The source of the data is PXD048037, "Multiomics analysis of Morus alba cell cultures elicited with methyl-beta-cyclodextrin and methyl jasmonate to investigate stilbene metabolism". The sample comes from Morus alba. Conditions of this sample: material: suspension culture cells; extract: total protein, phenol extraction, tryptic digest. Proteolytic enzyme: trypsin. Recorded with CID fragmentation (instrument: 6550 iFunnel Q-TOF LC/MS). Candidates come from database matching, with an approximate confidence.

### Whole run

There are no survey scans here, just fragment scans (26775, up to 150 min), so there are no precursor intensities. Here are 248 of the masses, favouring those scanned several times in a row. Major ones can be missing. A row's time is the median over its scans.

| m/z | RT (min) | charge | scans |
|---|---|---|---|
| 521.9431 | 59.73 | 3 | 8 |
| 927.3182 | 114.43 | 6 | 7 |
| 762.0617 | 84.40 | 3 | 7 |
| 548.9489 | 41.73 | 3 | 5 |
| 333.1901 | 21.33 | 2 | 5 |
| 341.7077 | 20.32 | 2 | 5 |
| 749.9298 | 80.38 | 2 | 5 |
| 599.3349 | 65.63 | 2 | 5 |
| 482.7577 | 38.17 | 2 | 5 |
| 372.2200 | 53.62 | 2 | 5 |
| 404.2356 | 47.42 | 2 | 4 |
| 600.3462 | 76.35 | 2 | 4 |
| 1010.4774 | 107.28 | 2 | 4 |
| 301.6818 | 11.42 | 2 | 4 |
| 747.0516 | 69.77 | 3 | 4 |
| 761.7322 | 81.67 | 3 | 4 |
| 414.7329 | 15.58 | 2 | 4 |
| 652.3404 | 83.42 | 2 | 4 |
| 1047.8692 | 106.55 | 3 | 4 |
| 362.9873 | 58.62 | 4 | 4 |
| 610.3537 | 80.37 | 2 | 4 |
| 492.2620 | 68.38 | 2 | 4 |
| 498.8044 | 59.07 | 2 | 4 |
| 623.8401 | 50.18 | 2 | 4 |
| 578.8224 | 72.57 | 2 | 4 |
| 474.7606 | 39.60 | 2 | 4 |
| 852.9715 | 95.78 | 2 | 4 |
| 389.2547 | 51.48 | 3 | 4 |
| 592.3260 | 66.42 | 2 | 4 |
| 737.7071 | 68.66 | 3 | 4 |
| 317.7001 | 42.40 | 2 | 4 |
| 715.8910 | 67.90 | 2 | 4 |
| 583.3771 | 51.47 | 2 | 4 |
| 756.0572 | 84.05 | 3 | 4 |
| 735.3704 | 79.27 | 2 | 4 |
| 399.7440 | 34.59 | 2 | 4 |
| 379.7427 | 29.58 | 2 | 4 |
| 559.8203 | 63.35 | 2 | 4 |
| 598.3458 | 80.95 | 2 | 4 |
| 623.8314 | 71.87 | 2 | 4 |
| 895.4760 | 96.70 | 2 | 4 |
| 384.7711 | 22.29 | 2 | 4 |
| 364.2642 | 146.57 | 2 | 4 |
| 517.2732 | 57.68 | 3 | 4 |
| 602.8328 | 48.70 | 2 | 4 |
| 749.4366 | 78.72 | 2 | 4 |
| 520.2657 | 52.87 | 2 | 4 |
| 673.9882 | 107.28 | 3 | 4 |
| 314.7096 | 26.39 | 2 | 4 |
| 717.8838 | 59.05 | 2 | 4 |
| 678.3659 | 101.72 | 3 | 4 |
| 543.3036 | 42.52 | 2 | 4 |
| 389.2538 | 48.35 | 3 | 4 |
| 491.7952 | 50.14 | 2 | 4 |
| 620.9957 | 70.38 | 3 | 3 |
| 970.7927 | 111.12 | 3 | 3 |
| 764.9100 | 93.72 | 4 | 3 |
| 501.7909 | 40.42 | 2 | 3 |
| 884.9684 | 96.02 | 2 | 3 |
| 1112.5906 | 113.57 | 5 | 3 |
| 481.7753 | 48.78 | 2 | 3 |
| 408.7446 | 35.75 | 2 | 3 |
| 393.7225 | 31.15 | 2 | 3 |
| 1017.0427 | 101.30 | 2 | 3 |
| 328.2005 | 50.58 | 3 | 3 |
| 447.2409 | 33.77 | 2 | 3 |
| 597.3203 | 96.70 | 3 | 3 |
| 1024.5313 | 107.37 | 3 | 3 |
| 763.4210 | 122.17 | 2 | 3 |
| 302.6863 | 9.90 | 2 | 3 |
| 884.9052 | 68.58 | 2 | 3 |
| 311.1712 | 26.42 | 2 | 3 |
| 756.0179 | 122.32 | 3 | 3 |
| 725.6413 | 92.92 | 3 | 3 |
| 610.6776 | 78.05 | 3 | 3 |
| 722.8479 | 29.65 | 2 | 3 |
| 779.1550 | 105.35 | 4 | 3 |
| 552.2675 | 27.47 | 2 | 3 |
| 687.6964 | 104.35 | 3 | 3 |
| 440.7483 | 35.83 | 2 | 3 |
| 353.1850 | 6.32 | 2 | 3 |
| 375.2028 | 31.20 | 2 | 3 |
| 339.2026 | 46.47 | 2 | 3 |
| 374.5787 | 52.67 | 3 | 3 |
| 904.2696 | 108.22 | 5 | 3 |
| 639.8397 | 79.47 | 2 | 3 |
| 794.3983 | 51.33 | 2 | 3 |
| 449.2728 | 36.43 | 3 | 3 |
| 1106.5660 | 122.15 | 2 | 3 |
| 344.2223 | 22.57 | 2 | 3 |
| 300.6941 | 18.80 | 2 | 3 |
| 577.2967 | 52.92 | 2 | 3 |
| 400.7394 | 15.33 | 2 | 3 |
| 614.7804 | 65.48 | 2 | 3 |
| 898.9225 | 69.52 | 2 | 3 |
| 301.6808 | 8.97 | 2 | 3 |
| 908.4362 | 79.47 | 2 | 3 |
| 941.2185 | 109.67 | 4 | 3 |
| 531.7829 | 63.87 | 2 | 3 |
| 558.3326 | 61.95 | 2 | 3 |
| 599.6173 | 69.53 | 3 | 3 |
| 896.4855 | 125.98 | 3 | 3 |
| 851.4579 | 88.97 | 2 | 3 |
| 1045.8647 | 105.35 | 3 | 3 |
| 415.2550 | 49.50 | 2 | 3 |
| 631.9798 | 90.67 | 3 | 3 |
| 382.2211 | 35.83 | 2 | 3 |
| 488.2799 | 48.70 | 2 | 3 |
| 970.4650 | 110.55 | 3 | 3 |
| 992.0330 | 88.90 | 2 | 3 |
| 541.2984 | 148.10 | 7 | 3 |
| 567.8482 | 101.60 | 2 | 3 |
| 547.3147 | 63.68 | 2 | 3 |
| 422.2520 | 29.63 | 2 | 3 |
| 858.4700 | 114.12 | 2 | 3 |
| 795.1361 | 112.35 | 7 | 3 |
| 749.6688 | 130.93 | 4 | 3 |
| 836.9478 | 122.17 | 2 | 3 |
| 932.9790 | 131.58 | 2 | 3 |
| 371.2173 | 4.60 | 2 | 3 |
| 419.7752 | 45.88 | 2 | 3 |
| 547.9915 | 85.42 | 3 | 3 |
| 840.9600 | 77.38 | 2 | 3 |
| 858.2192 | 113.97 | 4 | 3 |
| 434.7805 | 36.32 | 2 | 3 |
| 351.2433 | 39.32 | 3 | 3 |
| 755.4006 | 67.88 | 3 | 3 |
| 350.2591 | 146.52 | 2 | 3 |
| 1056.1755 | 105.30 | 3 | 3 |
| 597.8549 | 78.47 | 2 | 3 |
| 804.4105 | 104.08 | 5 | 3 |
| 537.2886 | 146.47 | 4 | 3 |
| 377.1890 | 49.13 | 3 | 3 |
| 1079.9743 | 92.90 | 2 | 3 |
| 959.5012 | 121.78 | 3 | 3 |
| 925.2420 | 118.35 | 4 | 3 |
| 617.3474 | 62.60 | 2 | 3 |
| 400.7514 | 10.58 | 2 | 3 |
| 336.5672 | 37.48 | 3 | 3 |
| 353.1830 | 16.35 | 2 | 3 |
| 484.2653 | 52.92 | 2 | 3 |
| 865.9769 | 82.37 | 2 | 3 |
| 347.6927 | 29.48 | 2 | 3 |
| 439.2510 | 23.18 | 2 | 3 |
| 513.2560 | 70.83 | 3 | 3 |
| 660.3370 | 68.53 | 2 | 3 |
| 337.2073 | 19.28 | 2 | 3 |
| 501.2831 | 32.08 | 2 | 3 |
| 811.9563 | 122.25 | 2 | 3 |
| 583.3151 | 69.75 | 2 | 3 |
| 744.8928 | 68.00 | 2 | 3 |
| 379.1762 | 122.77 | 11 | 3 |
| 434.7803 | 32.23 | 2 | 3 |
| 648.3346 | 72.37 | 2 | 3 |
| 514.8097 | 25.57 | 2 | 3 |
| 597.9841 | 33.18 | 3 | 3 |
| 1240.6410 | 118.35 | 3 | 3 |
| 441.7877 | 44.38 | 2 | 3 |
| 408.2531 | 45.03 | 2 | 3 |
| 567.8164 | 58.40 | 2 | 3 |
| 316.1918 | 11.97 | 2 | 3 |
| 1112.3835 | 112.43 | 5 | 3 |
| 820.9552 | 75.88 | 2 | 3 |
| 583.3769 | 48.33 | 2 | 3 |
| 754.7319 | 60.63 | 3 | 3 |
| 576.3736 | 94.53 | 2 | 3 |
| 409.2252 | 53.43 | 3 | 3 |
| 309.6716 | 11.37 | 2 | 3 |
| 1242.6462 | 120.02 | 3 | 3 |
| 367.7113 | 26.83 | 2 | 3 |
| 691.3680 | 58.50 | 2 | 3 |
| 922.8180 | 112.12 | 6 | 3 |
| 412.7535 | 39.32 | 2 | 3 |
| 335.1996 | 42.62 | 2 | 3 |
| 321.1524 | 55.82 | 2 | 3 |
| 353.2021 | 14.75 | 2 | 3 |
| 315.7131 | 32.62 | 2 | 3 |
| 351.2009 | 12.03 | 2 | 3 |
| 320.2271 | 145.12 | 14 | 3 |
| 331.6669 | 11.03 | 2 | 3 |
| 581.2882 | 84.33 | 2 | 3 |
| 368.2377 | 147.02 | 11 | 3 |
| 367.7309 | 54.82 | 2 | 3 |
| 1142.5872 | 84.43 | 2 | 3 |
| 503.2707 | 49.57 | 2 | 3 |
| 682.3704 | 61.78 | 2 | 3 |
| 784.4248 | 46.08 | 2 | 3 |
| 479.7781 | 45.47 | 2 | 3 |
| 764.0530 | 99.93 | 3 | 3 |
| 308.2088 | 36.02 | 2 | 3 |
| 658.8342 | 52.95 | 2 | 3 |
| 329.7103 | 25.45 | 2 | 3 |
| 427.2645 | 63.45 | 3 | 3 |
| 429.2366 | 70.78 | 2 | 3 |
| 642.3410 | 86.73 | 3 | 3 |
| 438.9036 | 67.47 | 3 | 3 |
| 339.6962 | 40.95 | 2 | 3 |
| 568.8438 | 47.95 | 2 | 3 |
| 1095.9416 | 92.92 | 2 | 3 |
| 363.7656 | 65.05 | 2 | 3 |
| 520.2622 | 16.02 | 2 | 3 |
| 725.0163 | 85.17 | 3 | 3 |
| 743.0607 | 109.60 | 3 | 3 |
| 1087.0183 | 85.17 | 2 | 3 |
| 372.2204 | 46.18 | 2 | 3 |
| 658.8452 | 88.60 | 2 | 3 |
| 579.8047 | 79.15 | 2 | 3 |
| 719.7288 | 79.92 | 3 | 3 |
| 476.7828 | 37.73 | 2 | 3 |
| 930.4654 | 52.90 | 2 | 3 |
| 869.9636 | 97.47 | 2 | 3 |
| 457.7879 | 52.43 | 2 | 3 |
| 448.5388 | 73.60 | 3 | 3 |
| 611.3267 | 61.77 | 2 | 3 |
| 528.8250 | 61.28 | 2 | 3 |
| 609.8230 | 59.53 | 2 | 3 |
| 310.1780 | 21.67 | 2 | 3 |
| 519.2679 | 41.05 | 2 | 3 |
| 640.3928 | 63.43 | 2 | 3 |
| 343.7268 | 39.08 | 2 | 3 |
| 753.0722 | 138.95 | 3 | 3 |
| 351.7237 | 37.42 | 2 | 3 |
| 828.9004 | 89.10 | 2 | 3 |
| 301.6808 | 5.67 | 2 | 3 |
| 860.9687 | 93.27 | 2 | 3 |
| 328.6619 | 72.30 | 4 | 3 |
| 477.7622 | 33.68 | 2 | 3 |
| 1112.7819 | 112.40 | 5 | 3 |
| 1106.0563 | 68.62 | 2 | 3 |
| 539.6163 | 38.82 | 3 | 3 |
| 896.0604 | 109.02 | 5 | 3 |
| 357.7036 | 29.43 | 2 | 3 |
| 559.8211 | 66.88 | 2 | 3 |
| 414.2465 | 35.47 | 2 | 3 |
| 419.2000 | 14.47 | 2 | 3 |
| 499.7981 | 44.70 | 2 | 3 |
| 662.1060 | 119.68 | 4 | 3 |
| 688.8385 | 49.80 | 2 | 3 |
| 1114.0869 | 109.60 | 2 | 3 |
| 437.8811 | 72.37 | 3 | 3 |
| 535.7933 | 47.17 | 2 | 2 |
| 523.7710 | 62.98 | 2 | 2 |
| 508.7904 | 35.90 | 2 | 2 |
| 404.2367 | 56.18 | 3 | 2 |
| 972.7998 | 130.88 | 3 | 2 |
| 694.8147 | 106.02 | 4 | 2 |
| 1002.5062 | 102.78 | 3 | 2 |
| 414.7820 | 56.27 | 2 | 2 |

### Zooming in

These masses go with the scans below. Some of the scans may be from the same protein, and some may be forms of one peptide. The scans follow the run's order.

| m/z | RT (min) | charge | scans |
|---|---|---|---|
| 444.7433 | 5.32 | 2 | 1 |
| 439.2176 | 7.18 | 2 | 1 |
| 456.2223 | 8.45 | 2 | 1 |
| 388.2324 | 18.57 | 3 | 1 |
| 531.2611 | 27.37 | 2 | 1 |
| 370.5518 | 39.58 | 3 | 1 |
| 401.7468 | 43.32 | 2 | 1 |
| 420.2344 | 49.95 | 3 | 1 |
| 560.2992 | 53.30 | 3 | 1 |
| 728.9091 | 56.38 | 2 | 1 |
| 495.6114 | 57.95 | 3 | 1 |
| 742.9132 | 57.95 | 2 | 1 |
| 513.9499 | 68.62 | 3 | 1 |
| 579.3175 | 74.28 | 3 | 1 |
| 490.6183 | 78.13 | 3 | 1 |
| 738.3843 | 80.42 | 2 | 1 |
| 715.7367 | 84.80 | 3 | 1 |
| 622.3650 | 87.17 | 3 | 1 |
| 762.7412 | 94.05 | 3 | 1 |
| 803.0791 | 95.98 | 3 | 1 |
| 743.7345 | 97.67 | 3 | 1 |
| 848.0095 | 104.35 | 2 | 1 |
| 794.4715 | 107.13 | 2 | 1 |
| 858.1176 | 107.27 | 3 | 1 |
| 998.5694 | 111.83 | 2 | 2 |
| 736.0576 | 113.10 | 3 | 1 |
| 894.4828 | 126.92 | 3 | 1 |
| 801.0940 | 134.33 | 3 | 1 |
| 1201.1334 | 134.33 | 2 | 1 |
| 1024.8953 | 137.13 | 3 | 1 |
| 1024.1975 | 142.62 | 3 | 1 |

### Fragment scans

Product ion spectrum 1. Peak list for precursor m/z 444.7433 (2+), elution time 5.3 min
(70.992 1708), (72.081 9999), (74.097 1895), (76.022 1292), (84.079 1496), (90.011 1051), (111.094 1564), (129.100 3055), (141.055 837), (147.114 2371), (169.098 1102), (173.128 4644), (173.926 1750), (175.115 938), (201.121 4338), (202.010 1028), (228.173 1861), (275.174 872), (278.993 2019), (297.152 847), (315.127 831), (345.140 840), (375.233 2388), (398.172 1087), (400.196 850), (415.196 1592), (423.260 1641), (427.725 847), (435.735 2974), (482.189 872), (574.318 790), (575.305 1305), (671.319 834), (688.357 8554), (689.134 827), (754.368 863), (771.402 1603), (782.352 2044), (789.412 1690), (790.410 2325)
Rank 1: VTNEAVQK (fairly high)
From: 5-methyltetrahydropteroyltriglutamate--homocysteine S-methyltransferase (L484_009365, W9R640, Morus notabilis)
Fragment assignments: 72.081 is V immonium, 688.357 is y6, 173.128 is a2, 201.121 is b2, 435.735 is parent-H2O^2, 147.114 is y1, 789.412 is y7, 771.402 is y7-H2O, 275.174 is y2, 297.152 is b3-H2O, 345.140 is int TNE, 315.127 is int NEA, 574.318 is y5

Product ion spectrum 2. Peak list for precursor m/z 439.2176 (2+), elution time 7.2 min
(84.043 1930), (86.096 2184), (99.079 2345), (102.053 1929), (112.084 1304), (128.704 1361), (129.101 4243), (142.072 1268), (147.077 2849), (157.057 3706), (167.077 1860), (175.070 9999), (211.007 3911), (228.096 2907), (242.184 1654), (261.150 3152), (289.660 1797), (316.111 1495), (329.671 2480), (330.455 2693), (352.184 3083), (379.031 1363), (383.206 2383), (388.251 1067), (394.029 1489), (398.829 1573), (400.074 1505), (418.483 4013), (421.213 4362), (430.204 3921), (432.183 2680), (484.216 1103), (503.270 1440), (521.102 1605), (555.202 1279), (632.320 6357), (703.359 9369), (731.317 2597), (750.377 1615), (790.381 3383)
Rank 1: SSAEDLQK (medium)
From: 5-methyltetrahydropteroyltriglutamate--homocysteine S-methyltransferase (L484_009365, W9R640, Morus notabilis), if the peptide is right
Fragment assignments: 175.070 is b2, 703.359 is y6, 632.320 is y5, 129.101 is y1-H2O, 430.204 is parent-H2O^2, 157.057 is b2-H2O, 790.381 is y7, 352.184 is y6^2, 228.096 is b3-H2O, 147.077 is a2, 731.317 is b7, 86.096 is L/I immonium, 84.043 is E-H2O immonium, 316.111 is int AED, 503.270 is y4, 388.251 is y3

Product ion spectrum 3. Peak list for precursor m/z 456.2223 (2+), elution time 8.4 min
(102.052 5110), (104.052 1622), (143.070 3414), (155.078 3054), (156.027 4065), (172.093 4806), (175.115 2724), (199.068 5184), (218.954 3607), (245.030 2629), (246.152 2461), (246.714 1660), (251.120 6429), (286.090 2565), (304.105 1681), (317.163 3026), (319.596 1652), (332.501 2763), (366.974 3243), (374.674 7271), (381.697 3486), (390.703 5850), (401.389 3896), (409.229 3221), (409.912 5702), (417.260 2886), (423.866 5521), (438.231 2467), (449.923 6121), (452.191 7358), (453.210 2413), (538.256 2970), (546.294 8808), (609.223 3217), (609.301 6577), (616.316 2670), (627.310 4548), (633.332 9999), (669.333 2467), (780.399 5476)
Rank 1: MFSENKR (high)
From: E2 ubiquitin-conjugating enzyme (L484_007626, W9QKI5, Morus notabilis)
Fragment assignments: 633.332 is y5, 546.294 is y4, 251.120 is a2, 390.703 is y6^2, 780.399 is y6, 381.697 is y6-H2O^2, 609.223 is b5, 417.260 is y3, 616.316 is y5-NH3, 104.052 is M immonium

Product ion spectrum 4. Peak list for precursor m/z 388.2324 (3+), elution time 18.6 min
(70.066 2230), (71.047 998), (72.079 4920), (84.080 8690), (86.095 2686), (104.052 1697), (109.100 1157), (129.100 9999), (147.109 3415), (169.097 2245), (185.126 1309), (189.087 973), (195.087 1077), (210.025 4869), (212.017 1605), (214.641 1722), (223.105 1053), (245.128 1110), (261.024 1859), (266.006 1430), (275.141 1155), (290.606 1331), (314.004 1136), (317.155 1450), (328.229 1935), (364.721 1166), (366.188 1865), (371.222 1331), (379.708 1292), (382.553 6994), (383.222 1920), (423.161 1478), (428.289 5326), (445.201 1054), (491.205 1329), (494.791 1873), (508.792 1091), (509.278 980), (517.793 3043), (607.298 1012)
Rank 1: KYSEVKPALK (high)
From: a variant or close relative of 5-methyltetrahydropteroyltriglutamate--homocysteine S-methyltransferase (L484_009365, W9R640, Morus notabilis)
Fragment assignments: 84.080 is K-NH3 immonium, 382.553 is parent-NH3^3, 428.289 is y4, 72.079 is V immonium, 517.793 is y9^2, 86.095 is L/I immonium, 70.066 is P immonium, 328.229 is y6^2, 491.205 is b4-NH3, 275.141 is b2-NH3, 508.792 is b9^2, 607.298 is b5, 509.278 is y9-NH3^2

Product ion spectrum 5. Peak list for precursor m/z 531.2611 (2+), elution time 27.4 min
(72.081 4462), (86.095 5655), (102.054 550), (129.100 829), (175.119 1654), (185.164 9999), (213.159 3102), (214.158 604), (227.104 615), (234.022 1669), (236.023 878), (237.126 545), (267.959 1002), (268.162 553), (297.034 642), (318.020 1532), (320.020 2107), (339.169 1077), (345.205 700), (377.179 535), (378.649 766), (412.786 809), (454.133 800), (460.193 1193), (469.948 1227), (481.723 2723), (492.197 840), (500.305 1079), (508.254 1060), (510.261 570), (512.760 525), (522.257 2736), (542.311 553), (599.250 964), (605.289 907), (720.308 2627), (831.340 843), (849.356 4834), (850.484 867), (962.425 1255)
Rank 1: VIEDLDSDR (high)
From: Putative calcium-binding protein CML27 (L484_017382, W9R519, Morus notabilis)
Fragment assignments: 185.164 is a2, 86.095 is L/I immonium, 849.356 is y7, 72.081 is V immonium, 213.159 is b2, 522.257 is parent-H2O^2, 481.723 is y8^2, 720.308 is y6, 175.119 is y1, 962.425 is y8, 605.289 is y5, 831.340 is y7-H2O, 492.197 is y4, 102.054 is E immonium, 377.179 is y3

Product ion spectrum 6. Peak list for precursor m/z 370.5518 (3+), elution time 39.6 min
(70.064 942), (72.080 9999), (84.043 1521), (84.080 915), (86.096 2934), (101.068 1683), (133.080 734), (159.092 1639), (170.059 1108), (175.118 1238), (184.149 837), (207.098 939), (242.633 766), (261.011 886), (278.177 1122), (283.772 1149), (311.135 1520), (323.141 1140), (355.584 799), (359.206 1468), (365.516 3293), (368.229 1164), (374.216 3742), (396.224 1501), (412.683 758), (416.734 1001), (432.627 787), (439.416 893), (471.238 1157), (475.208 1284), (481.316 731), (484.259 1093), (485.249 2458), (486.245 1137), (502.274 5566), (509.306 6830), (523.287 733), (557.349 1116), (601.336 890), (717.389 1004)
Rank 1: LPANLVQAQR (high)
From: 6-phosphogluconate dehydrogenase, decarboxylating (L484_026532, W9QZ41, Morus notabilis)
Fragment assignments: 72.080 is V immonium, 509.306 is b5, 502.274 is y4, 374.216 is y3, 86.096 is L/I immonium, 485.249 is y4-NH3, 84.043 is Q-NH3 immonium, 396.224 is b4, 175.118 is y1, 368.229 is a4, 484.259 is y4-H2O, 70.064 is P immonium, 601.336 is y5, 481.316 is a5

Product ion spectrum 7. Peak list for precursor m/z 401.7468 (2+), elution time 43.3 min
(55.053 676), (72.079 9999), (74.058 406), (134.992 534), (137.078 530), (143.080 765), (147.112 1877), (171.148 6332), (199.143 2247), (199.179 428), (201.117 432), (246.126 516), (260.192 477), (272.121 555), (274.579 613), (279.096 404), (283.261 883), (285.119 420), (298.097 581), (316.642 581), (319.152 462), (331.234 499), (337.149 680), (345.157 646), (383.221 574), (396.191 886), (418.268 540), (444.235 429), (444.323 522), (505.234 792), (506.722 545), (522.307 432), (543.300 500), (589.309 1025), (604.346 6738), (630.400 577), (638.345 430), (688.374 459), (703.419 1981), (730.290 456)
Rank 1: VVC[Carbamidomethyl]LAIK (high)
From: 6-phosphogluconate dehydrogenase, decarboxylating (L484_026532, W9QZ41, Morus notabilis)
Fragment assignments: 72.079 is V immonium, 604.346 is y5, 171.148 is a2, 199.143 is b2, 703.419 is y6, 147.112 is y1, 345.157 is int C[Carbamidomethyl]LA, 444.323 is y4, 543.300 is b5, 331.234 is y3, 260.192 is y2

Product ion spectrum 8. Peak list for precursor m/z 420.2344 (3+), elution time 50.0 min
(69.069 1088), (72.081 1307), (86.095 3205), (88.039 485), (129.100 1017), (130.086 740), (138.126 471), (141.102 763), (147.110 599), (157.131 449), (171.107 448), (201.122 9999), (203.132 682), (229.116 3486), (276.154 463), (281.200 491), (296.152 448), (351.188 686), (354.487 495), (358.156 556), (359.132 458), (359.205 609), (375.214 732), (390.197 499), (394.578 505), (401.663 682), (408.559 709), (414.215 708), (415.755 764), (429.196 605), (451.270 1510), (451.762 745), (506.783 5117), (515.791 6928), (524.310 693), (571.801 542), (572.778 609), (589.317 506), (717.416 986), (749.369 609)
Rank 1: LDEALRSWLR (low)
From: Blue copper protein (L484_004730, W9RTR2, Morus notabilis), if the peptide is right
Fragment assignments: 201.122 is a2, 515.791 is y8^2, 506.783 is y8-H2O^2, 229.116 is b2, 86.095 is L/I immonium, 451.270 is y7^2, 717.416 is y5, 415.755 is y6^2, 359.205 is y5^2, 429.196 is b4, 358.156 is b3, 88.039 is D immonium

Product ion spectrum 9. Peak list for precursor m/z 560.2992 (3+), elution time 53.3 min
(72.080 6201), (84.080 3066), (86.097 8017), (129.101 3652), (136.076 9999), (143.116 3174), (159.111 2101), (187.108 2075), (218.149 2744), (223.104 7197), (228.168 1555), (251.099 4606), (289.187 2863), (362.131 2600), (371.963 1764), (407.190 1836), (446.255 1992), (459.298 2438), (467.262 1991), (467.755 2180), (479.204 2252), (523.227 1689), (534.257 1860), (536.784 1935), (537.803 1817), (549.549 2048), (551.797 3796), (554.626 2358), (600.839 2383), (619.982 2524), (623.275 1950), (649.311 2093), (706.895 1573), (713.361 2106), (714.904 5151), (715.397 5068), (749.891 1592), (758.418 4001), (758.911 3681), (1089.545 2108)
Rank 1: YSEVKPALSNMVAAAK (high)
From: 5-methyltetrahydropteroyltriglutamate--homocysteine S-methyltransferase (L484_009365, W9R640, Morus notabilis)
Fragment assignments: 136.076 is Y immonium, 86.097 is L/I immonium, 223.104 is a2, 72.080 is V immonium, 714.904 is y14^2, 251.099 is b2, 758.418 is y15^2, 129.101 is y1-H2O, 84.080 is K-NH3 immonium, 289.187 is y3, 218.149 is y2, 362.131 is b3-H2O, 459.298 is y5, 600.839 is y12^2, 554.626 is parent-NH3^3, 1089.545 is b10, 536.784 is y11^2, 749.891 is y15-NH3^2, 228.168 is int VK

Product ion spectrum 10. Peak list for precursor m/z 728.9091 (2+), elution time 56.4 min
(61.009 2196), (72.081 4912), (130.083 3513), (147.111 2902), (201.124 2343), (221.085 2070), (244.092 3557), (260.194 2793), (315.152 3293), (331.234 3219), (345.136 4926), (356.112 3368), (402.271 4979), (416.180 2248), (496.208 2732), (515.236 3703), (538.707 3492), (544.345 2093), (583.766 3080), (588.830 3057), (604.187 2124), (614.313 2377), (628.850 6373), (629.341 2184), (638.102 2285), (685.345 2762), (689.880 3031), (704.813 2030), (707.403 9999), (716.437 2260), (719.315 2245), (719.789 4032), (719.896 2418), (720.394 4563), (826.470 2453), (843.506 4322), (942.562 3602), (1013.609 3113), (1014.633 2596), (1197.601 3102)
Relative to scan 1, this peptide measures about 568.33 Da heavier. Recurring here: scan 1's b2 and y1. Shifted by that mass: that scan's y2 to 843.506 (y8 here).
Rank 1: VTNEAVQK[Carbamyl]AAAALK (fairly high)
From: 5-methyltetrahydropteroyltriglutamate--homocysteine S-methyltransferase (L484_009365, W9R640, Morus notabilis)
Fragment assignments: 628.850 is y12^2, 402.271 is y4, 72.081 is V immonium, 720.394 is parent-NH3^2, 843.506 is y8, 515.236 is b5, 942.562 is y9, 244.092 is int NE, 331.234 is y3, 1013.609 is y10, 1197.601 is b12, 147.111 is y1, 260.194 is y2, 826.470 is y8-NH3, 719.896 is parent-H2O^2, 614.313 is b6, 201.124 is b2, 416.180 is int TNEA, 544.345 is y6

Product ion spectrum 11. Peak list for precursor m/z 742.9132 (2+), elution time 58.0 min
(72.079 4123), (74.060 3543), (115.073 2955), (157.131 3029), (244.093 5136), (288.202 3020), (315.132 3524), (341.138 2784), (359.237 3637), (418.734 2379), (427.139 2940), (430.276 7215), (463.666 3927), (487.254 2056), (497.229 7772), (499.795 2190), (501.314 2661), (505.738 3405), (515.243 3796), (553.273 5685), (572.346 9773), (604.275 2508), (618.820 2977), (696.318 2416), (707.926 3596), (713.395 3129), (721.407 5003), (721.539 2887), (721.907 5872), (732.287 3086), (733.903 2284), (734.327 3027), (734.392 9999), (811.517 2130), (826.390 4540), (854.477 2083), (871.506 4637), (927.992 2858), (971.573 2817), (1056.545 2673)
Rank 1: VTNEAVQK[Carbamyl]AAAALR (fairly high)
From: a variant or close relative of 5-methyltetrahydropteroyltriglutamate--homocysteine S-methyltransferase (L484_009365, W9R640, Morus notabilis)
Fragment assignments: 734.392 is parent-NH3^2, 572.346 is y6, 497.229 is b5-H2O, 430.276 is y4, 871.506 is y8, 72.079 is V immonium, 515.243 is b5, 359.237 is y3, 74.060 is T immonium, 288.202 is y2, 501.314 is y5, 733.903 is parent-H2O^2, 854.477 is y8-NH3

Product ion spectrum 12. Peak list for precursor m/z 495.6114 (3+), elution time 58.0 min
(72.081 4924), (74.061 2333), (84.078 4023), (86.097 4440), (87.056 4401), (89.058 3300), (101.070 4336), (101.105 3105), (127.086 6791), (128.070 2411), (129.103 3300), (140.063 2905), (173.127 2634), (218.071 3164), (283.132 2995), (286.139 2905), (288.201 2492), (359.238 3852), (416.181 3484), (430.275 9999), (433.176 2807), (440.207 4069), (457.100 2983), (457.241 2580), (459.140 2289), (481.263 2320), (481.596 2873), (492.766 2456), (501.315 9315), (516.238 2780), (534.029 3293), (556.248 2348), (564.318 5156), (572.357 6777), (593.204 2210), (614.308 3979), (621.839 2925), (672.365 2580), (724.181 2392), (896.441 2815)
Rank 1: VTNEAVQK[Carbamyl]AAAALR (very low)
From: a variant or close relative of 5-methyltetrahydropteroyltriglutamate--homocysteine S-methyltransferase (L484_009365, W9R640, Morus notabilis), if the peptide is right
Fragment assignments: 430.275 is y4, 501.315 is y5, 572.357 is y6, 72.081 is V immonium, 86.097 is L/I immonium, 87.056 is N immonium, 101.070 is Q immonium, 614.308 is b6, 359.238 is y3, 896.441 is b8-NH3, 173.127 is a2, 457.241 is b8^2, 288.201 is y2, 492.766 is b9^2, 74.061 is T immonium

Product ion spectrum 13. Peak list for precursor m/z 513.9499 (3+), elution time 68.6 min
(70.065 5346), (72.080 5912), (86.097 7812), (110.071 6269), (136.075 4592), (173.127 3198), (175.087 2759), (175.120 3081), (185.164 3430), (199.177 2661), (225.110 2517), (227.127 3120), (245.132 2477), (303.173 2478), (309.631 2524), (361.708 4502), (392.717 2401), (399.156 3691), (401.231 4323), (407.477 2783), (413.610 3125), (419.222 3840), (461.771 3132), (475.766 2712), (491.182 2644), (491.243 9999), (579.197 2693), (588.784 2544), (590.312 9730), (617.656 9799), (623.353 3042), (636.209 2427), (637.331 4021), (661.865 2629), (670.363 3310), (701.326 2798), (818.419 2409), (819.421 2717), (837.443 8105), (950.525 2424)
Rank 1: SLLHTAVDLVNETK (medium)
From: 5-methyltetrahydropteroyltriglutamate--homocysteine S-methyltransferase (L484_009365, W9R640, Morus notabilis), if the peptide is right
Fragment assignments: 491.243 is y4, 590.312 is y5, 837.443 is b8, 86.097 is L/I immonium, 110.071 is H immonium, 72.080 is V immonium, 361.708 is b7^2, 419.222 is b8^2, 670.363 is y12^2, 173.127 is a2, 623.353 is b6, 475.766 is b9^2, 303.173 is b6-H2O^2, 950.525 is b9, 818.419 is y7

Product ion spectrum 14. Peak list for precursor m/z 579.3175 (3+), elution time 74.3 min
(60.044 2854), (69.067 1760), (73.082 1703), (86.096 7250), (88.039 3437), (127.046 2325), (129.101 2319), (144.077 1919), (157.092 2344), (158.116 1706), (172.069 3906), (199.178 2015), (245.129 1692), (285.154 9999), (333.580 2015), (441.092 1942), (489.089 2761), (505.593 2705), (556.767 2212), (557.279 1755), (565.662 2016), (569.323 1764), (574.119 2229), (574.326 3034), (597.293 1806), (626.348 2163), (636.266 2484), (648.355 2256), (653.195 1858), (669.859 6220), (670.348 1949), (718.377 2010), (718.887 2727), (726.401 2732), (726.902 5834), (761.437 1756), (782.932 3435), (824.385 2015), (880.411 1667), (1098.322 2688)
Rank 1: NGLISAEELHK[Carbamyl]VLNR (very low)
From: Putative calcium-binding protein CML27 (L484_017382, W9R519, Morus notabilis), if the peptide is right
Fragment assignments: 285.154 is b3, 86.096 is L/I immonium, 669.859 is y11^2, 172.069 is b2, 782.932 is y13^2, 60.044 is S immonium, 726.401 is y12^2, 626.348 is y10^2, 144.077 is a2

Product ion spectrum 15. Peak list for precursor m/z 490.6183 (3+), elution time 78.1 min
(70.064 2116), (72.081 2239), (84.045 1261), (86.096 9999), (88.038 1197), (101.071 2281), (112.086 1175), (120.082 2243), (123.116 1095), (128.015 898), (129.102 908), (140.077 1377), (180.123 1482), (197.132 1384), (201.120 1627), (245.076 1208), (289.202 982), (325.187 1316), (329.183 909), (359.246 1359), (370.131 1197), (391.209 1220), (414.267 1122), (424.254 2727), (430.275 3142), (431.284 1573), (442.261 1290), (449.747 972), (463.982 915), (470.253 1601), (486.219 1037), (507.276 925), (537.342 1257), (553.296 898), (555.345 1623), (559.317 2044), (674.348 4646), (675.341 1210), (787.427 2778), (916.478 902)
Rank 1: AGITVIQIDEAALR (high)
From: 5-methyltetrahydropteroyltriglutamate--homocysteine S-methyltransferase (L484_009365, W9R640, Morus notabilis)
Fragment assignments: 86.096 is L/I immonium, 674.348 is y6, 430.275 is y4, 787.427 is y7, 424.254 is b5-H2O, 101.071 is a2, 72.081 is V immonium, 559.317 is y5, 555.345 is b6, 180.123 is y3^2, 325.187 is b4-H2O, 442.261 is b5, 84.045 is E-H2O immonium, 537.342 is b6-H2O, 245.076 is int DE, 88.038 is D immonium, 112.086 is R-NH3 immonium, 414.267 is a5, 486.219 is int QIDE

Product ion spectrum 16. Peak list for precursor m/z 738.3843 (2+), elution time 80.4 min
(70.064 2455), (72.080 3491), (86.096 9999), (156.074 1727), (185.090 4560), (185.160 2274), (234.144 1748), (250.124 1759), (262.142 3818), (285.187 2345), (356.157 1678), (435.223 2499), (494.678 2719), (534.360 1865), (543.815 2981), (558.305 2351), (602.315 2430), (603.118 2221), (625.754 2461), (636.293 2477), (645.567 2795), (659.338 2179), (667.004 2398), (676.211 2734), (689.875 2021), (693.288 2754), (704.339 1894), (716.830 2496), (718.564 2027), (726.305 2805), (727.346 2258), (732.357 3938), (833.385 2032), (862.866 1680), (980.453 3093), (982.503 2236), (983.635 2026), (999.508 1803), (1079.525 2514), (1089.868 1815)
Rank 1: SPIVVFEDVDLDK (high)
From: aminobutyraldehyde dehydrogenase (L484_004750, W9SJU7, Morus notabilis)
Fragment assignments: 86.096 is L/I immonium, 185.090 is b2, 262.142 is y2, 72.080 is V immonium, 980.453 is y8, 1079.525 is y9, 70.064 is P immonium, 833.385 is y7, 704.339 is y6

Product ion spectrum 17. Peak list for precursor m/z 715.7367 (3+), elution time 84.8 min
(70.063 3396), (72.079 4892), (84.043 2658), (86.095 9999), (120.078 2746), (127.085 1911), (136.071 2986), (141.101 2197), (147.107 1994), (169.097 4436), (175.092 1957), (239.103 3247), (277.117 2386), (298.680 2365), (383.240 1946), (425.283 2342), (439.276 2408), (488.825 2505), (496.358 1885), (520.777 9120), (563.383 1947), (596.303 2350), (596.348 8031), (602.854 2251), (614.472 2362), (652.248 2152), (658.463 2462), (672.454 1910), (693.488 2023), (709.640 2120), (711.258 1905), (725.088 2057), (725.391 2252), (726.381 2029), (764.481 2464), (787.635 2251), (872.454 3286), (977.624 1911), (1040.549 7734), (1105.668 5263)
Rank 1: LLLRPGNLVEPAFEPGPGLR (fairly high)
From: NEDD8-activating enzyme E1 catalytic subunit (L484_007346, W9QV23, Morus notabilis)
Fragment assignments: 86.095 is L/I immonium, 520.777 is y10^2, 596.348 is y6, 1040.549 is y10, 1105.668 is b10, 72.079 is V immonium, 169.097 is int PA, 70.063 is P immonium, 872.454 is y8, 120.078 is F immonium, 764.481 is b7, 277.117 is int FE, 298.680 is y6^2, 725.391 is y7, 141.101 is int PA-CO, 496.358 is b4

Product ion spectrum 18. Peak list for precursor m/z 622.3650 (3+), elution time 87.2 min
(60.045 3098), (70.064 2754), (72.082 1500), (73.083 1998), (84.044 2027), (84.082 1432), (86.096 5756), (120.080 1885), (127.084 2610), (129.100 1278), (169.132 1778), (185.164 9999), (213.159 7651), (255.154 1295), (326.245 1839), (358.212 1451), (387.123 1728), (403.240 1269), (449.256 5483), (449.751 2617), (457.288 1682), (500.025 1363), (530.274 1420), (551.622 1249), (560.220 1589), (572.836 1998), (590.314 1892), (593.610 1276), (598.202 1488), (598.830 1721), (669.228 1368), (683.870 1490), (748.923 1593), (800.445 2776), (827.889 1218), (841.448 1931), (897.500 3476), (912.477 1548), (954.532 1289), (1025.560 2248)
Rank 1: VIIMLVK[Carbamyl]AGPPVDQTIK (fairly high)
From: 6-phosphogluconate dehydrogenase, decarboxylating (L484_026532, W9QZ41, Morus notabilis)
Fragment assignments: 185.164 is a2, 213.159 is b2, 86.096 is L/I immonium, 449.256 is y8^2, 897.500 is y8, 800.445 is y7, 70.064 is P immonium, 1025.560 is y10, 84.044 is Q-NH3 immonium, 590.314 is y11-NH3^2, 326.245 is b3, 598.830 is y11^2, 457.288 is b4, 72.082 is V immonium, 84.082 is K-NH3 immonium, 954.532 is y9

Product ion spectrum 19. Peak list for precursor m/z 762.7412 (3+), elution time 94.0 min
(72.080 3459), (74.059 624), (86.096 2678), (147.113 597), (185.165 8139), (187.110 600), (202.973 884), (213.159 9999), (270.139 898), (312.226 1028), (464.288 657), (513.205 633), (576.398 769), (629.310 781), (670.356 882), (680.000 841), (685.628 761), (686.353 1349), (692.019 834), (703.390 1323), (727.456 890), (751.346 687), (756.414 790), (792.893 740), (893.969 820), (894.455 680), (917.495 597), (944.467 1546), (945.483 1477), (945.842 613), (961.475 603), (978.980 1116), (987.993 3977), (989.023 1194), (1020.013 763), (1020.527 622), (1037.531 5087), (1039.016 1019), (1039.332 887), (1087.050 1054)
Rank 1: LVVSTSC[Carbamidomethyl]SLLHTAVDLVNETK (high)
From: 5-methyltetrahydropteroyltriglutamate--homocysteine S-methyltransferase (L484_009365, W9R640, Morus notabilis)
Fragment assignments: 213.159 is b2, 185.165 is a2, 1037.531 is y19^2, 987.993 is y18^2, 72.080 is V immonium, 86.096 is L/I immonium, 944.467 is y17^2, 686.353 is y6-NH3, 703.390 is y6, 978.980 is y18-H2O^2, 1087.050 is y20^2, 312.226 is b3, 670.356 is y12^2, 692.019 is y19^3, 893.969 is y16^2, 1020.013 is b19^2, 74.059 is y1^2, 917.495 is y8, 147.113 is y1

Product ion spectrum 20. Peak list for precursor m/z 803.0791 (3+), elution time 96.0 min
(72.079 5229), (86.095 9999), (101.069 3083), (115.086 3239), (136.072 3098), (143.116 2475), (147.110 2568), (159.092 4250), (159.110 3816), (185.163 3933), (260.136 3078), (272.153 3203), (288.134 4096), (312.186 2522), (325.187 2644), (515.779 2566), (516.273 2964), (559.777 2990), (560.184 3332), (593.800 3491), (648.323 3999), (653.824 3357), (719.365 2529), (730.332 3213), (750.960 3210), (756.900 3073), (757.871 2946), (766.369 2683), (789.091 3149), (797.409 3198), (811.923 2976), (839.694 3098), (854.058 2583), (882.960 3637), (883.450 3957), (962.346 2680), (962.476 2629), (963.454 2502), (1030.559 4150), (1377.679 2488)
Rank 1: WTVQQAAELSVAAPTIAASLDSR with a sodium ion in place of a proton (+21.982 Da) (unlocalised) (low)
From: a variant or close relative of 6-phosphogluconate dehydrogenase, decarboxylating (L484_026532, W9QZ41, Morus notabilis), if the peptide is right
Fragment assignments: 86.095 is L/I immonium, 72.079 is V immonium, 159.092 is W immonium, 1030.559 is y10, 288.134 is b2, 882.960 is y18^2, 797.409 is parent-NH3^3, 260.136 is a2, 811.923 is y16^2, 515.779 is y10^2, 719.365 is y7, 1377.679 is b13

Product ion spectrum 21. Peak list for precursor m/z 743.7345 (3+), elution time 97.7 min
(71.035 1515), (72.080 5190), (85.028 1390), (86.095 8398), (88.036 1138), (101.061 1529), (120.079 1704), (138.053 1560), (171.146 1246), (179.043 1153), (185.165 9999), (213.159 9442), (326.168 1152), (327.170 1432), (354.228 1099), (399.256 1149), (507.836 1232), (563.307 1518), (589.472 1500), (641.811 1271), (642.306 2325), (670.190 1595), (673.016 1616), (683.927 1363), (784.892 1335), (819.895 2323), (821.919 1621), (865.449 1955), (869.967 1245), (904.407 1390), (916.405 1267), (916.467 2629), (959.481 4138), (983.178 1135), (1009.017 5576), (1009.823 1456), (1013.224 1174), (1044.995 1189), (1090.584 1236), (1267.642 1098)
Relative to scan 19, this peptide measures about 57.02 Da lighter. Shared peaks include scan 19's b2. Moved by the same mass, divided by the ion's charge: that scan's y16^2 to 865.449, y18^2 to 959.481, y19^2 to 1009.017, y19^3 to 673.016.
Rank 1: LVVSTSCSLLHTAVDLVNETK (medium)
From: 5-methyltetrahydropteroyltriglutamate--homocysteine S-methyltransferase (L484_009365, W9R640, Morus notabilis), if the peptide is right
Fragment assignments: 185.165 is a2, 213.159 is b2, 86.095 is L/I immonium, 1009.017 is y19^2, 72.080 is V immonium, 959.481 is y18^2, 865.449 is y16^2, 821.919 is y15^2, 673.016 is y19^3, 869.967 is b17^2, 399.256 is b4

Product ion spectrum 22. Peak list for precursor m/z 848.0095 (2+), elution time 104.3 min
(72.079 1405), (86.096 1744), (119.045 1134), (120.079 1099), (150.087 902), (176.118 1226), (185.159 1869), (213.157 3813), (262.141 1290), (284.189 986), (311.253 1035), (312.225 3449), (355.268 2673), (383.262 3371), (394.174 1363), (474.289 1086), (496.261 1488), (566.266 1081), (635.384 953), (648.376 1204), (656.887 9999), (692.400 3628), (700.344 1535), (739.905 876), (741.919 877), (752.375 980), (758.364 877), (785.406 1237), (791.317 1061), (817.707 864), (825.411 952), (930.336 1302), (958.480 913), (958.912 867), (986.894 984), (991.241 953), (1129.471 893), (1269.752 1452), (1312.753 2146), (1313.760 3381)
Rank 1: LVVAPPNFVIK[Carbamyl]IVDK (very low)
From: Proteasome subunit beta (L484_002590, W9SNM7, Morus notabilis), if the peptide is right
Fragment assignments: 656.887 is y11^2, 213.157 is b2, 692.400 is y12^2, 312.225 is b3, 1313.760 is y11+i, 383.262 is b4, 355.268 is a4, 1312.753 is y11, 86.096 is L/I immonium, 72.079 is V immonium, 262.141 is y2, 648.376 is y11-NH3^2, 120.079 is F immonium, 474.289 is y4

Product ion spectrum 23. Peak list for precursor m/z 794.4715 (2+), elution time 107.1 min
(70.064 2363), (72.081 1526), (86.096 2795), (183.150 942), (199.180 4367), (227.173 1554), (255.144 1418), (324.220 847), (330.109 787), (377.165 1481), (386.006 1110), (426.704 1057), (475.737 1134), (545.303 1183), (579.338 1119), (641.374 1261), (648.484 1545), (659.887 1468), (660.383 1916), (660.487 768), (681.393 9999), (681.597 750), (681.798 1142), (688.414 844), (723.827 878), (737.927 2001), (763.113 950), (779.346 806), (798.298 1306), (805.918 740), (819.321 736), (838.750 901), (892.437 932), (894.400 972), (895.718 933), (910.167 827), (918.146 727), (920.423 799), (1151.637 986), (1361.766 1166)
Rank 1: ILPIYK[Carbamyl]EVISELK (very low); else ILPIYKEVISELK[Carbamyl] (very low)
Too few site-determining ions to place the modification firmly.
From: a variant or close relative of 5-methyltetrahydropteroyltriglutamate--homocysteine S-methyltransferase (L484_009365, W9R640, Morus notabilis), if the peptide is right
Fragment assignments for the leading candidate: 681.393 is y11^2, 199.180 is a2, 86.096 is L/I immonium, 70.064 is P immonium, 737.927 is y12^2, 227.173 is b2, 72.081 is V immonium, 545.303 is int PIYK[Carbamyl], 1361.766 is y11, 1151.637 is y9, 688.414 is y6

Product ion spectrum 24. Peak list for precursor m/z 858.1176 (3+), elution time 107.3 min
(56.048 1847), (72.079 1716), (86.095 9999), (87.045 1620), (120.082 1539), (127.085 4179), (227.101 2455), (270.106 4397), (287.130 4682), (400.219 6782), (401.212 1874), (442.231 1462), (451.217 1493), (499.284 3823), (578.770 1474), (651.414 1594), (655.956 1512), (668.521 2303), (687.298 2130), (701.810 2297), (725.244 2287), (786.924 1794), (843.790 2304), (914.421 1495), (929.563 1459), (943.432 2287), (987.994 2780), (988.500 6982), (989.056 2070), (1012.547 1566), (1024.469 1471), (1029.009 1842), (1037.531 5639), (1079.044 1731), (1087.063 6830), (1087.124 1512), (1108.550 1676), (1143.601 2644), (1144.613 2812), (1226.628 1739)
Rank 1: DK[Carbamyl]LVVSTSC[Carbamidomethyl]SLLHTAVDLVNETK (very low)
From: 5-methyltetrahydropteroyltriglutamate--homocysteine S-methyltransferase (L484_009365, W9R640, Morus notabilis), if the peptide is right
Fragment assignments: 86.095 is L/I immonium, 1087.063 is y20^2, 400.219 is b3, 1037.531 is y19^2, 287.130 is b2, 270.106 is b2-NH3, 499.284 is b4, 987.994 is y18^2, 1143.601 is y21^2, 1029.009 is y19-NH3^2, 1226.628 is y11, 72.079 is V immonium, 442.231 is int DLVN

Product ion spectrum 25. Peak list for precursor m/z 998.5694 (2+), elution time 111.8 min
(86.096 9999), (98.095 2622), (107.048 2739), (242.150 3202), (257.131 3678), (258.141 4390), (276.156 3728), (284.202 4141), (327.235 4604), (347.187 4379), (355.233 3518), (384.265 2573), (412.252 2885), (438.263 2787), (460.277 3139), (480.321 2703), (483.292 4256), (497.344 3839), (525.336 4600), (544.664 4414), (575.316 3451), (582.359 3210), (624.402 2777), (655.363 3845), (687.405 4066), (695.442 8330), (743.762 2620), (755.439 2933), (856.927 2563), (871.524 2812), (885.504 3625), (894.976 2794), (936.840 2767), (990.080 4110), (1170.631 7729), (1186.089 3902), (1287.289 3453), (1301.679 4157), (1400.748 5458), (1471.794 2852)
Rank 1: IGLAGLAVMGQNLALNIAEK (high)
From: 6-phosphogluconate dehydrogenase, decarboxylating (L484_026532, W9QZ41, Morus notabilis)
Fragment assignments: 86.096 is L/I immonium, 695.442 is b8, 1170.631 is y11, 1400.748 is y13, 327.235 is a4, 525.336 is b6, 258.141 is y2-H2O, 347.187 is y3, 1301.679 is y12, 284.202 is b3, 687.405 is y6, 497.344 is a6, 276.156 is y2, 355.233 is b4, 242.150 is int GLA, 460.277 is y4, 412.252 is b5, 1471.794 is y14, 871.524 is y8

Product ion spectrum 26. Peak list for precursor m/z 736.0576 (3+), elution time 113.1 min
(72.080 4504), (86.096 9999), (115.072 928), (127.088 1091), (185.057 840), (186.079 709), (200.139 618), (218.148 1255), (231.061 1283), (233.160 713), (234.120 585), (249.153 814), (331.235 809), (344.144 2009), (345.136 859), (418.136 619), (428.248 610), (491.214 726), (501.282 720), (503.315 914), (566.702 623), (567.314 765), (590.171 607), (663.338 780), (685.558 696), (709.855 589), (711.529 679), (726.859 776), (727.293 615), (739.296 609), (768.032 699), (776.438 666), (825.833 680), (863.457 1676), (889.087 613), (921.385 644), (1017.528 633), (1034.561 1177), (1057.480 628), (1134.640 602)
Rank 1: DDLFNINAGIVKTLC[Carbamidomethyl]EAIAK with an M+1 precursor (medium); else DDLFNIN[Deamidated]AGIVKTLC[Carbamidomethyl]EAIAK (very low); else DDLFN[Deamidated]INAGIVKTLC[Carbamidomethyl]EAIAK (very low)
The 1 Da shift has two readings: isotope or deamidation.
From: Malate dehydrogenase (L484_016089, W9RYI8, Morus notabilis), if the peptide is right
Fragment assignments for the leading candidate: 86.096 is L/I immonium, 72.080 is V immonium, 344.144 is b3, 231.061 is b2, 218.148 is y2, 331.235 is y3, 491.214 is b4, 200.139 is y2-H2O

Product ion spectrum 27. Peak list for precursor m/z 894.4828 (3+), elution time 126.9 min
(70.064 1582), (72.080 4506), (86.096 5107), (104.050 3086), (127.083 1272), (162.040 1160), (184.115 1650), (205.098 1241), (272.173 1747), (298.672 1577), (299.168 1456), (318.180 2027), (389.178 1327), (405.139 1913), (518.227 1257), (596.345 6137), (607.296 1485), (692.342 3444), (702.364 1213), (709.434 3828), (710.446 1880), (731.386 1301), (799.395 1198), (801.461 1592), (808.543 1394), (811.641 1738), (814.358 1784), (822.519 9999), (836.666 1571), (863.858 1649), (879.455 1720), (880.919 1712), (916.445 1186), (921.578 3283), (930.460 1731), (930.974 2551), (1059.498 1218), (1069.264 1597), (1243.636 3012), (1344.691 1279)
Rank 1: GFLGQAQLEDALTGMDLVIIPAGVPR (fairly high)
From: Malate dehydrogenase (L484_016089, W9RYI8, Morus notabilis)
Fragment assignments: 822.519 is y8, 596.345 is y6, 86.096 is L/I immonium, 72.080 is V immonium, 709.434 is y7, 921.578 is y9, 104.050 is M immonium, 1243.636 is b12, 318.180 is b3, 272.173 is y2, 70.064 is P immonium, 1344.691 is b13, 205.098 is b2, 1059.498 is b10, 702.364 is b7

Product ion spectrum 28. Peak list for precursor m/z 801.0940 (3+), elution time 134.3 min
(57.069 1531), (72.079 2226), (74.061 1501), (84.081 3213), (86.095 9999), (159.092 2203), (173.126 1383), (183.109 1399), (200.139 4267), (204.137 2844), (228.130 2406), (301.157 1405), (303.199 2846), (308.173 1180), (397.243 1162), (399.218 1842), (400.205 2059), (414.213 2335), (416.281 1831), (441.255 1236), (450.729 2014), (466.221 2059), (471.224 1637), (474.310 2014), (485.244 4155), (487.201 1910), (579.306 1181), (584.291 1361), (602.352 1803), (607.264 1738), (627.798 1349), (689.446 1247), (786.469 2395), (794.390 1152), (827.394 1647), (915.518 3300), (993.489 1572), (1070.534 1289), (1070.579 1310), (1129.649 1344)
Rank 1: NIWANDLASSLSTLEALEGIVGK (high)
From: 5-methyltetrahydropteroyltriglutamate--homocysteine S-methyltransferase (L484_009365, W9R640, Morus notabilis)
Fragment assignments: 86.095 is L/I immonium, 200.139 is a2, 485.244 is b4, 915.518 is y9, 84.081 is K-NH3 immonium, 303.199 is y3, 204.137 is y2, 786.469 is y8, 414.213 is b3, 72.079 is V immonium, 159.092 is W immonium, 416.281 is y4, 602.352 is y6, 827.394 is b7, 74.061 is y1^2, 1129.649 is y11

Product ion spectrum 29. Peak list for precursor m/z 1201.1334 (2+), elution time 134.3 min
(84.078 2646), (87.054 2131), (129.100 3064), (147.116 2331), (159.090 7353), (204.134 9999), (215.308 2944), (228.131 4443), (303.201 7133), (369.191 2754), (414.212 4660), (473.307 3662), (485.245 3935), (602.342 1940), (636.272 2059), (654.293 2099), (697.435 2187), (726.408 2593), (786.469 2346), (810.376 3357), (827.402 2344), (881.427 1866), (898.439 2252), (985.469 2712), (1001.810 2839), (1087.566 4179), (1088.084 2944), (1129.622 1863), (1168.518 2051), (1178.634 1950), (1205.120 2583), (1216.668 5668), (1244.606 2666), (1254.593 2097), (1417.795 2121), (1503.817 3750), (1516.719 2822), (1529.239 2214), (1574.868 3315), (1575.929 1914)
Same neutral mass as scan 28, at another charge and at about the same time. The peaks in common include that scan's b3, b4, b7, y2, y3, y6 and y8.
Rank 1: NIWANDLASSLSTLEALEGIVGK (high)
From: 5-methyltetrahydropteroyltriglutamate--homocysteine S-methyltransferase (L484_009365, W9R640, Morus notabilis)
Fragment assignments: 204.134 is y2, 159.090 is W immonium, 303.201 is y3, 1216.668 is y12, 414.212 is b3, 228.131 is b2, 1087.566 is y21^2, 485.245 is b4, 1503.817 is y15, 473.307 is y5, 810.376 is b7-NH3, 1574.868 is y16, 985.469 is b9, 786.469 is y8, 827.402 is b7, 898.439 is b8, 87.054 is a1, 1254.593 is b12-H2O, 602.342 is y6

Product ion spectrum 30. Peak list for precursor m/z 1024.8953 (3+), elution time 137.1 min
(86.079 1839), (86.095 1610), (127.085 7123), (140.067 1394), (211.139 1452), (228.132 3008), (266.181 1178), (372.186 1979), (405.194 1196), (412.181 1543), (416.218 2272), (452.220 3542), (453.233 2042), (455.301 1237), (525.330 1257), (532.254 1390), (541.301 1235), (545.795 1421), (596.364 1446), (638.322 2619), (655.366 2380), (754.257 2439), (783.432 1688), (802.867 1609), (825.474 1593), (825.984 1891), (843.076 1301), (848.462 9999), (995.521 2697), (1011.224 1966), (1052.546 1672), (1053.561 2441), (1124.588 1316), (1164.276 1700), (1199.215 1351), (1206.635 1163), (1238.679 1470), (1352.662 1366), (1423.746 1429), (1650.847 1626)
Rank 1: IGLAGLAVMGQNLALNIAEK[Carbamyl]GFPISVYNR (low)
From: 6-phosphogluconate dehydrogenase, decarboxylating (L484_026532, W9QZ41, Morus notabilis), if the peptide is right
Fragment assignments: 848.462 is y7, 452.220 is y3, 995.521 is y8, 638.322 is y5, 416.218 is y7-NH3^2, 372.186 is int AEK[Carbamyl], 1052.546 is y9, 1650.847 is y14, 86.095 is L/I immonium, 1238.679 is b13, 596.364 is b7, 1423.746 is y12, 1352.662 is y11, 525.330 is b6, 266.181 is b3-H2O, 1206.635 is y10-NH3

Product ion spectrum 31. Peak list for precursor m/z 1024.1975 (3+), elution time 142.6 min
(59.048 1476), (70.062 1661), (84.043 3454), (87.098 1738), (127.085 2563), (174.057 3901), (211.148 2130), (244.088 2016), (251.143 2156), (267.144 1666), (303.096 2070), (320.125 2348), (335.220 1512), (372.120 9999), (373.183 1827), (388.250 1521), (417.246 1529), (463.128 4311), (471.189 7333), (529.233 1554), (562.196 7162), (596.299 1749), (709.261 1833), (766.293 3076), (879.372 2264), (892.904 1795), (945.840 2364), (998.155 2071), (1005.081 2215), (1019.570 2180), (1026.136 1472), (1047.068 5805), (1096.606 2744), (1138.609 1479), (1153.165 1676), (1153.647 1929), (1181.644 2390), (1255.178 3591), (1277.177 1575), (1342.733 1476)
Rank 1: [Acetyl]-MEC[Carbamidomethyl]VFGLVGNGFAVVAADTSAVHSILVHK (fairly high)
From: Proteasome subunit beta (L484_002590, W9SNM7, Morus notabilis)
Fragment assignments: 562.196 is b4, 1047.068 is y21^2, 463.128 is b3, 174.057 is b1, 1255.178 is y25^2, 84.043 is E-H2O immonium, 766.293 is b6, 1096.606 is y22^2, 1181.644 is y24^2, 879.372 is b7, 303.096 is b2, 709.261 is b5, 267.144 is y2-NH3, 417.246 is y7^2

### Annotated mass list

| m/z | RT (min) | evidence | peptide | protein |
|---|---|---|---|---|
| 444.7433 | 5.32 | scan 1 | VTNEAVQK | 5-methyltetrahydropteroyltriglutamate--homocysteine S-methyltransferase (W9R640) |
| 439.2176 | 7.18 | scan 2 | SSAEDLQK (uncertain) | 5-methyltetrahydropteroyltriglutamate--homocysteine S-methyltransferase (W9R640), if the peptide is right |
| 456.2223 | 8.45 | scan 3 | MFSENKR | E2 ubiquitin-conjugating enzyme (W9QKI5) |
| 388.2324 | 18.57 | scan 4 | KYSEVKPALK | a variant or close relative of 5-methyltetrahydropteroyltriglutamate--homocysteine S-methyltransferase (W9R640) |
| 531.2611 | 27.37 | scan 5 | VIEDLDSDR | Putative calcium-binding protein CML27 (W9R519) |
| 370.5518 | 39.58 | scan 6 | LPANLVQAQR | 6-phosphogluconate dehydrogenase, decarboxylating (W9QZ41) |
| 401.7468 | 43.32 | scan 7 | VVC[Carbamidomethyl]LAIK | 6-phosphogluconate dehydrogenase, decarboxylating (W9QZ41) |
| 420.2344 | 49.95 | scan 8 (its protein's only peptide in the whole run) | LDEALRSWLR (uncertain) | Blue copper protein (W9RTR2), if the peptide is right (rests on one peptide) |
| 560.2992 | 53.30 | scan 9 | YSEVKPALSNMVAAAK | 5-methyltetrahydropteroyltriglutamate--homocysteine S-methyltransferase (W9R640) |
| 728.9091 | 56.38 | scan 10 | VTNEAVQK[Carbamyl]AAAALK | 5-methyltetrahydropteroyltriglutamate--homocysteine S-methyltransferase (W9R640) |
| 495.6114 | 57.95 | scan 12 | VTNEAVQK[Carbamyl]AAAALR (only a guess) | a variant or close relative of 5-methyltetrahydropteroyltriglutamate--homocysteine S-methyltransferase (W9R640), if the peptide is right |
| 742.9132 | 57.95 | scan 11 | VTNEAVQK[Carbamyl]AAAALR | a variant or close relative of 5-methyltetrahydropteroyltriglutamate--homocysteine S-methyltransferase (W9R640) |
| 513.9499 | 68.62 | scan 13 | SLLHTAVDLVNETK (uncertain) | 5-methyltetrahydropteroyltriglutamate--homocysteine S-methyltransferase (W9R640), if the peptide is right |
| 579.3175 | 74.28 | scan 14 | NGLISAEELHK[Carbamyl]VLNR (only a guess) | Putative calcium-binding protein CML27 (W9R519), if the peptide is right |
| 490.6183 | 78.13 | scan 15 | AGITVIQIDEAALR | 5-methyltetrahydropteroyltriglutamate--homocysteine S-methyltransferase (W9R640) |
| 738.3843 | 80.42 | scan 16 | SPIVVFEDVDLDK | aminobutyraldehyde dehydrogenase (W9SJU7) |
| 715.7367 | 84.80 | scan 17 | LLLRPGNLVEPAFEPGPGLR | NEDD8-activating enzyme E1 catalytic subunit (W9QV23) |
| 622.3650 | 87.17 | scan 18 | VIIMLVK[Carbamyl]AGPPVDQTIK | 6-phosphogluconate dehydrogenase, decarboxylating (W9QZ41) |
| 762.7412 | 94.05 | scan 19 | LVVSTSC[Carbamidomethyl]SLLHTAVDLVNETK | 5-methyltetrahydropteroyltriglutamate--homocysteine S-methyltransferase (W9R640) |
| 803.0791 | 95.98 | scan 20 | WTVQQAAELSVAAPTIAASLDSR plus a sodium ion in place of a proton (+21.982 Da), site not determined (only a guess) | a variant or close relative of 6-phosphogluconate dehydrogenase, decarboxylating (W9QZ41), if the peptide is right |
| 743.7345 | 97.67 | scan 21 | LVVSTSCSLLHTAVDLVNETK (uncertain) | 5-methyltetrahydropteroyltriglutamate--homocysteine S-methyltransferase (W9R640), if the peptide is right |
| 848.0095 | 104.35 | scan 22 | LVVAPPNFVIK[Carbamyl]IVDK (only a guess) | Proteasome subunit beta (W9SNM7), if the peptide is right |
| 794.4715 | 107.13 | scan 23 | ILPIYK[Carbamyl]EVISELK (only a guess) | a variant or close relative of 5-methyltetrahydropteroyltriglutamate--homocysteine S-methyltransferase (W9R640), if the peptide is right |
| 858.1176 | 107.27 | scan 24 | DK[Carbamyl]LVVSTSC[Carbamidomethyl]SLLHTAVDLVNETK (only a guess) | 5-methyltetrahydropteroyltriglutamate--homocysteine S-methyltransferase (W9R640), if the peptide is right |
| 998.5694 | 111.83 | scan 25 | IGLAGLAVMGQNLALNIAEK | 6-phosphogluconate dehydrogenase, decarboxylating (W9QZ41) |
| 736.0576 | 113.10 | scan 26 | DDLFNINAGIVKTLC[Carbamidomethyl]EAIAK with an M+1 precursor (uncertain) | Malate dehydrogenase (W9RYI8), if the peptide is right |
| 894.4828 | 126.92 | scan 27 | GFLGQAQLEDALTGMDLVIIPAGVPR | Malate dehydrogenase (W9RYI8) |
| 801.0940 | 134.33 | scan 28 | NIWANDLASSLSTLEALEGIVGK | 5-methyltetrahydropteroyltriglutamate--homocysteine S-methyltransferase (W9R640) |
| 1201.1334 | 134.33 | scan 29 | NIWANDLASSLSTLEALEGIVGK | 5-methyltetrahydropteroyltriglutamate--homocysteine S-methyltransferase (W9R640) |
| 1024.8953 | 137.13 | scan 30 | IGLAGLAVMGQNLALNIAEK[Carbamyl]GFPISVYNR (only a guess) | 6-phosphogluconate dehydrogenase, decarboxylating (W9QZ41), if the peptide is right |
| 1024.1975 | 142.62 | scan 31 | [Acetyl]-MEC[Carbamidomethyl]VFGLVGNGFAVVAADTSAVHSILVHK | Proteasome subunit beta (W9SNM7) |

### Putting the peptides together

- Scans 1, 4, 9, 10, 11, 15, 19, 28 and 29: 8 peptides of 5-methyltetrahydropteroyltriglutamate--homocysteine S-methyltransferase (L484_009365, W9R640, Morus notabilis) or of its close relatives. Scans 2, 12, 13, 21, 23 and 24 may belong here too.
- Scans 6, 7, 18 and 25: 4 peptides of 6-phosphogluconate dehydrogenase, decarboxylating (L484_026532, W9QZ41, Morus notabilis). These scans cover residues 7-26, 73-89, 417-423 and 446-455 of its 485 residues. Scans 20 and 30 may belong here too.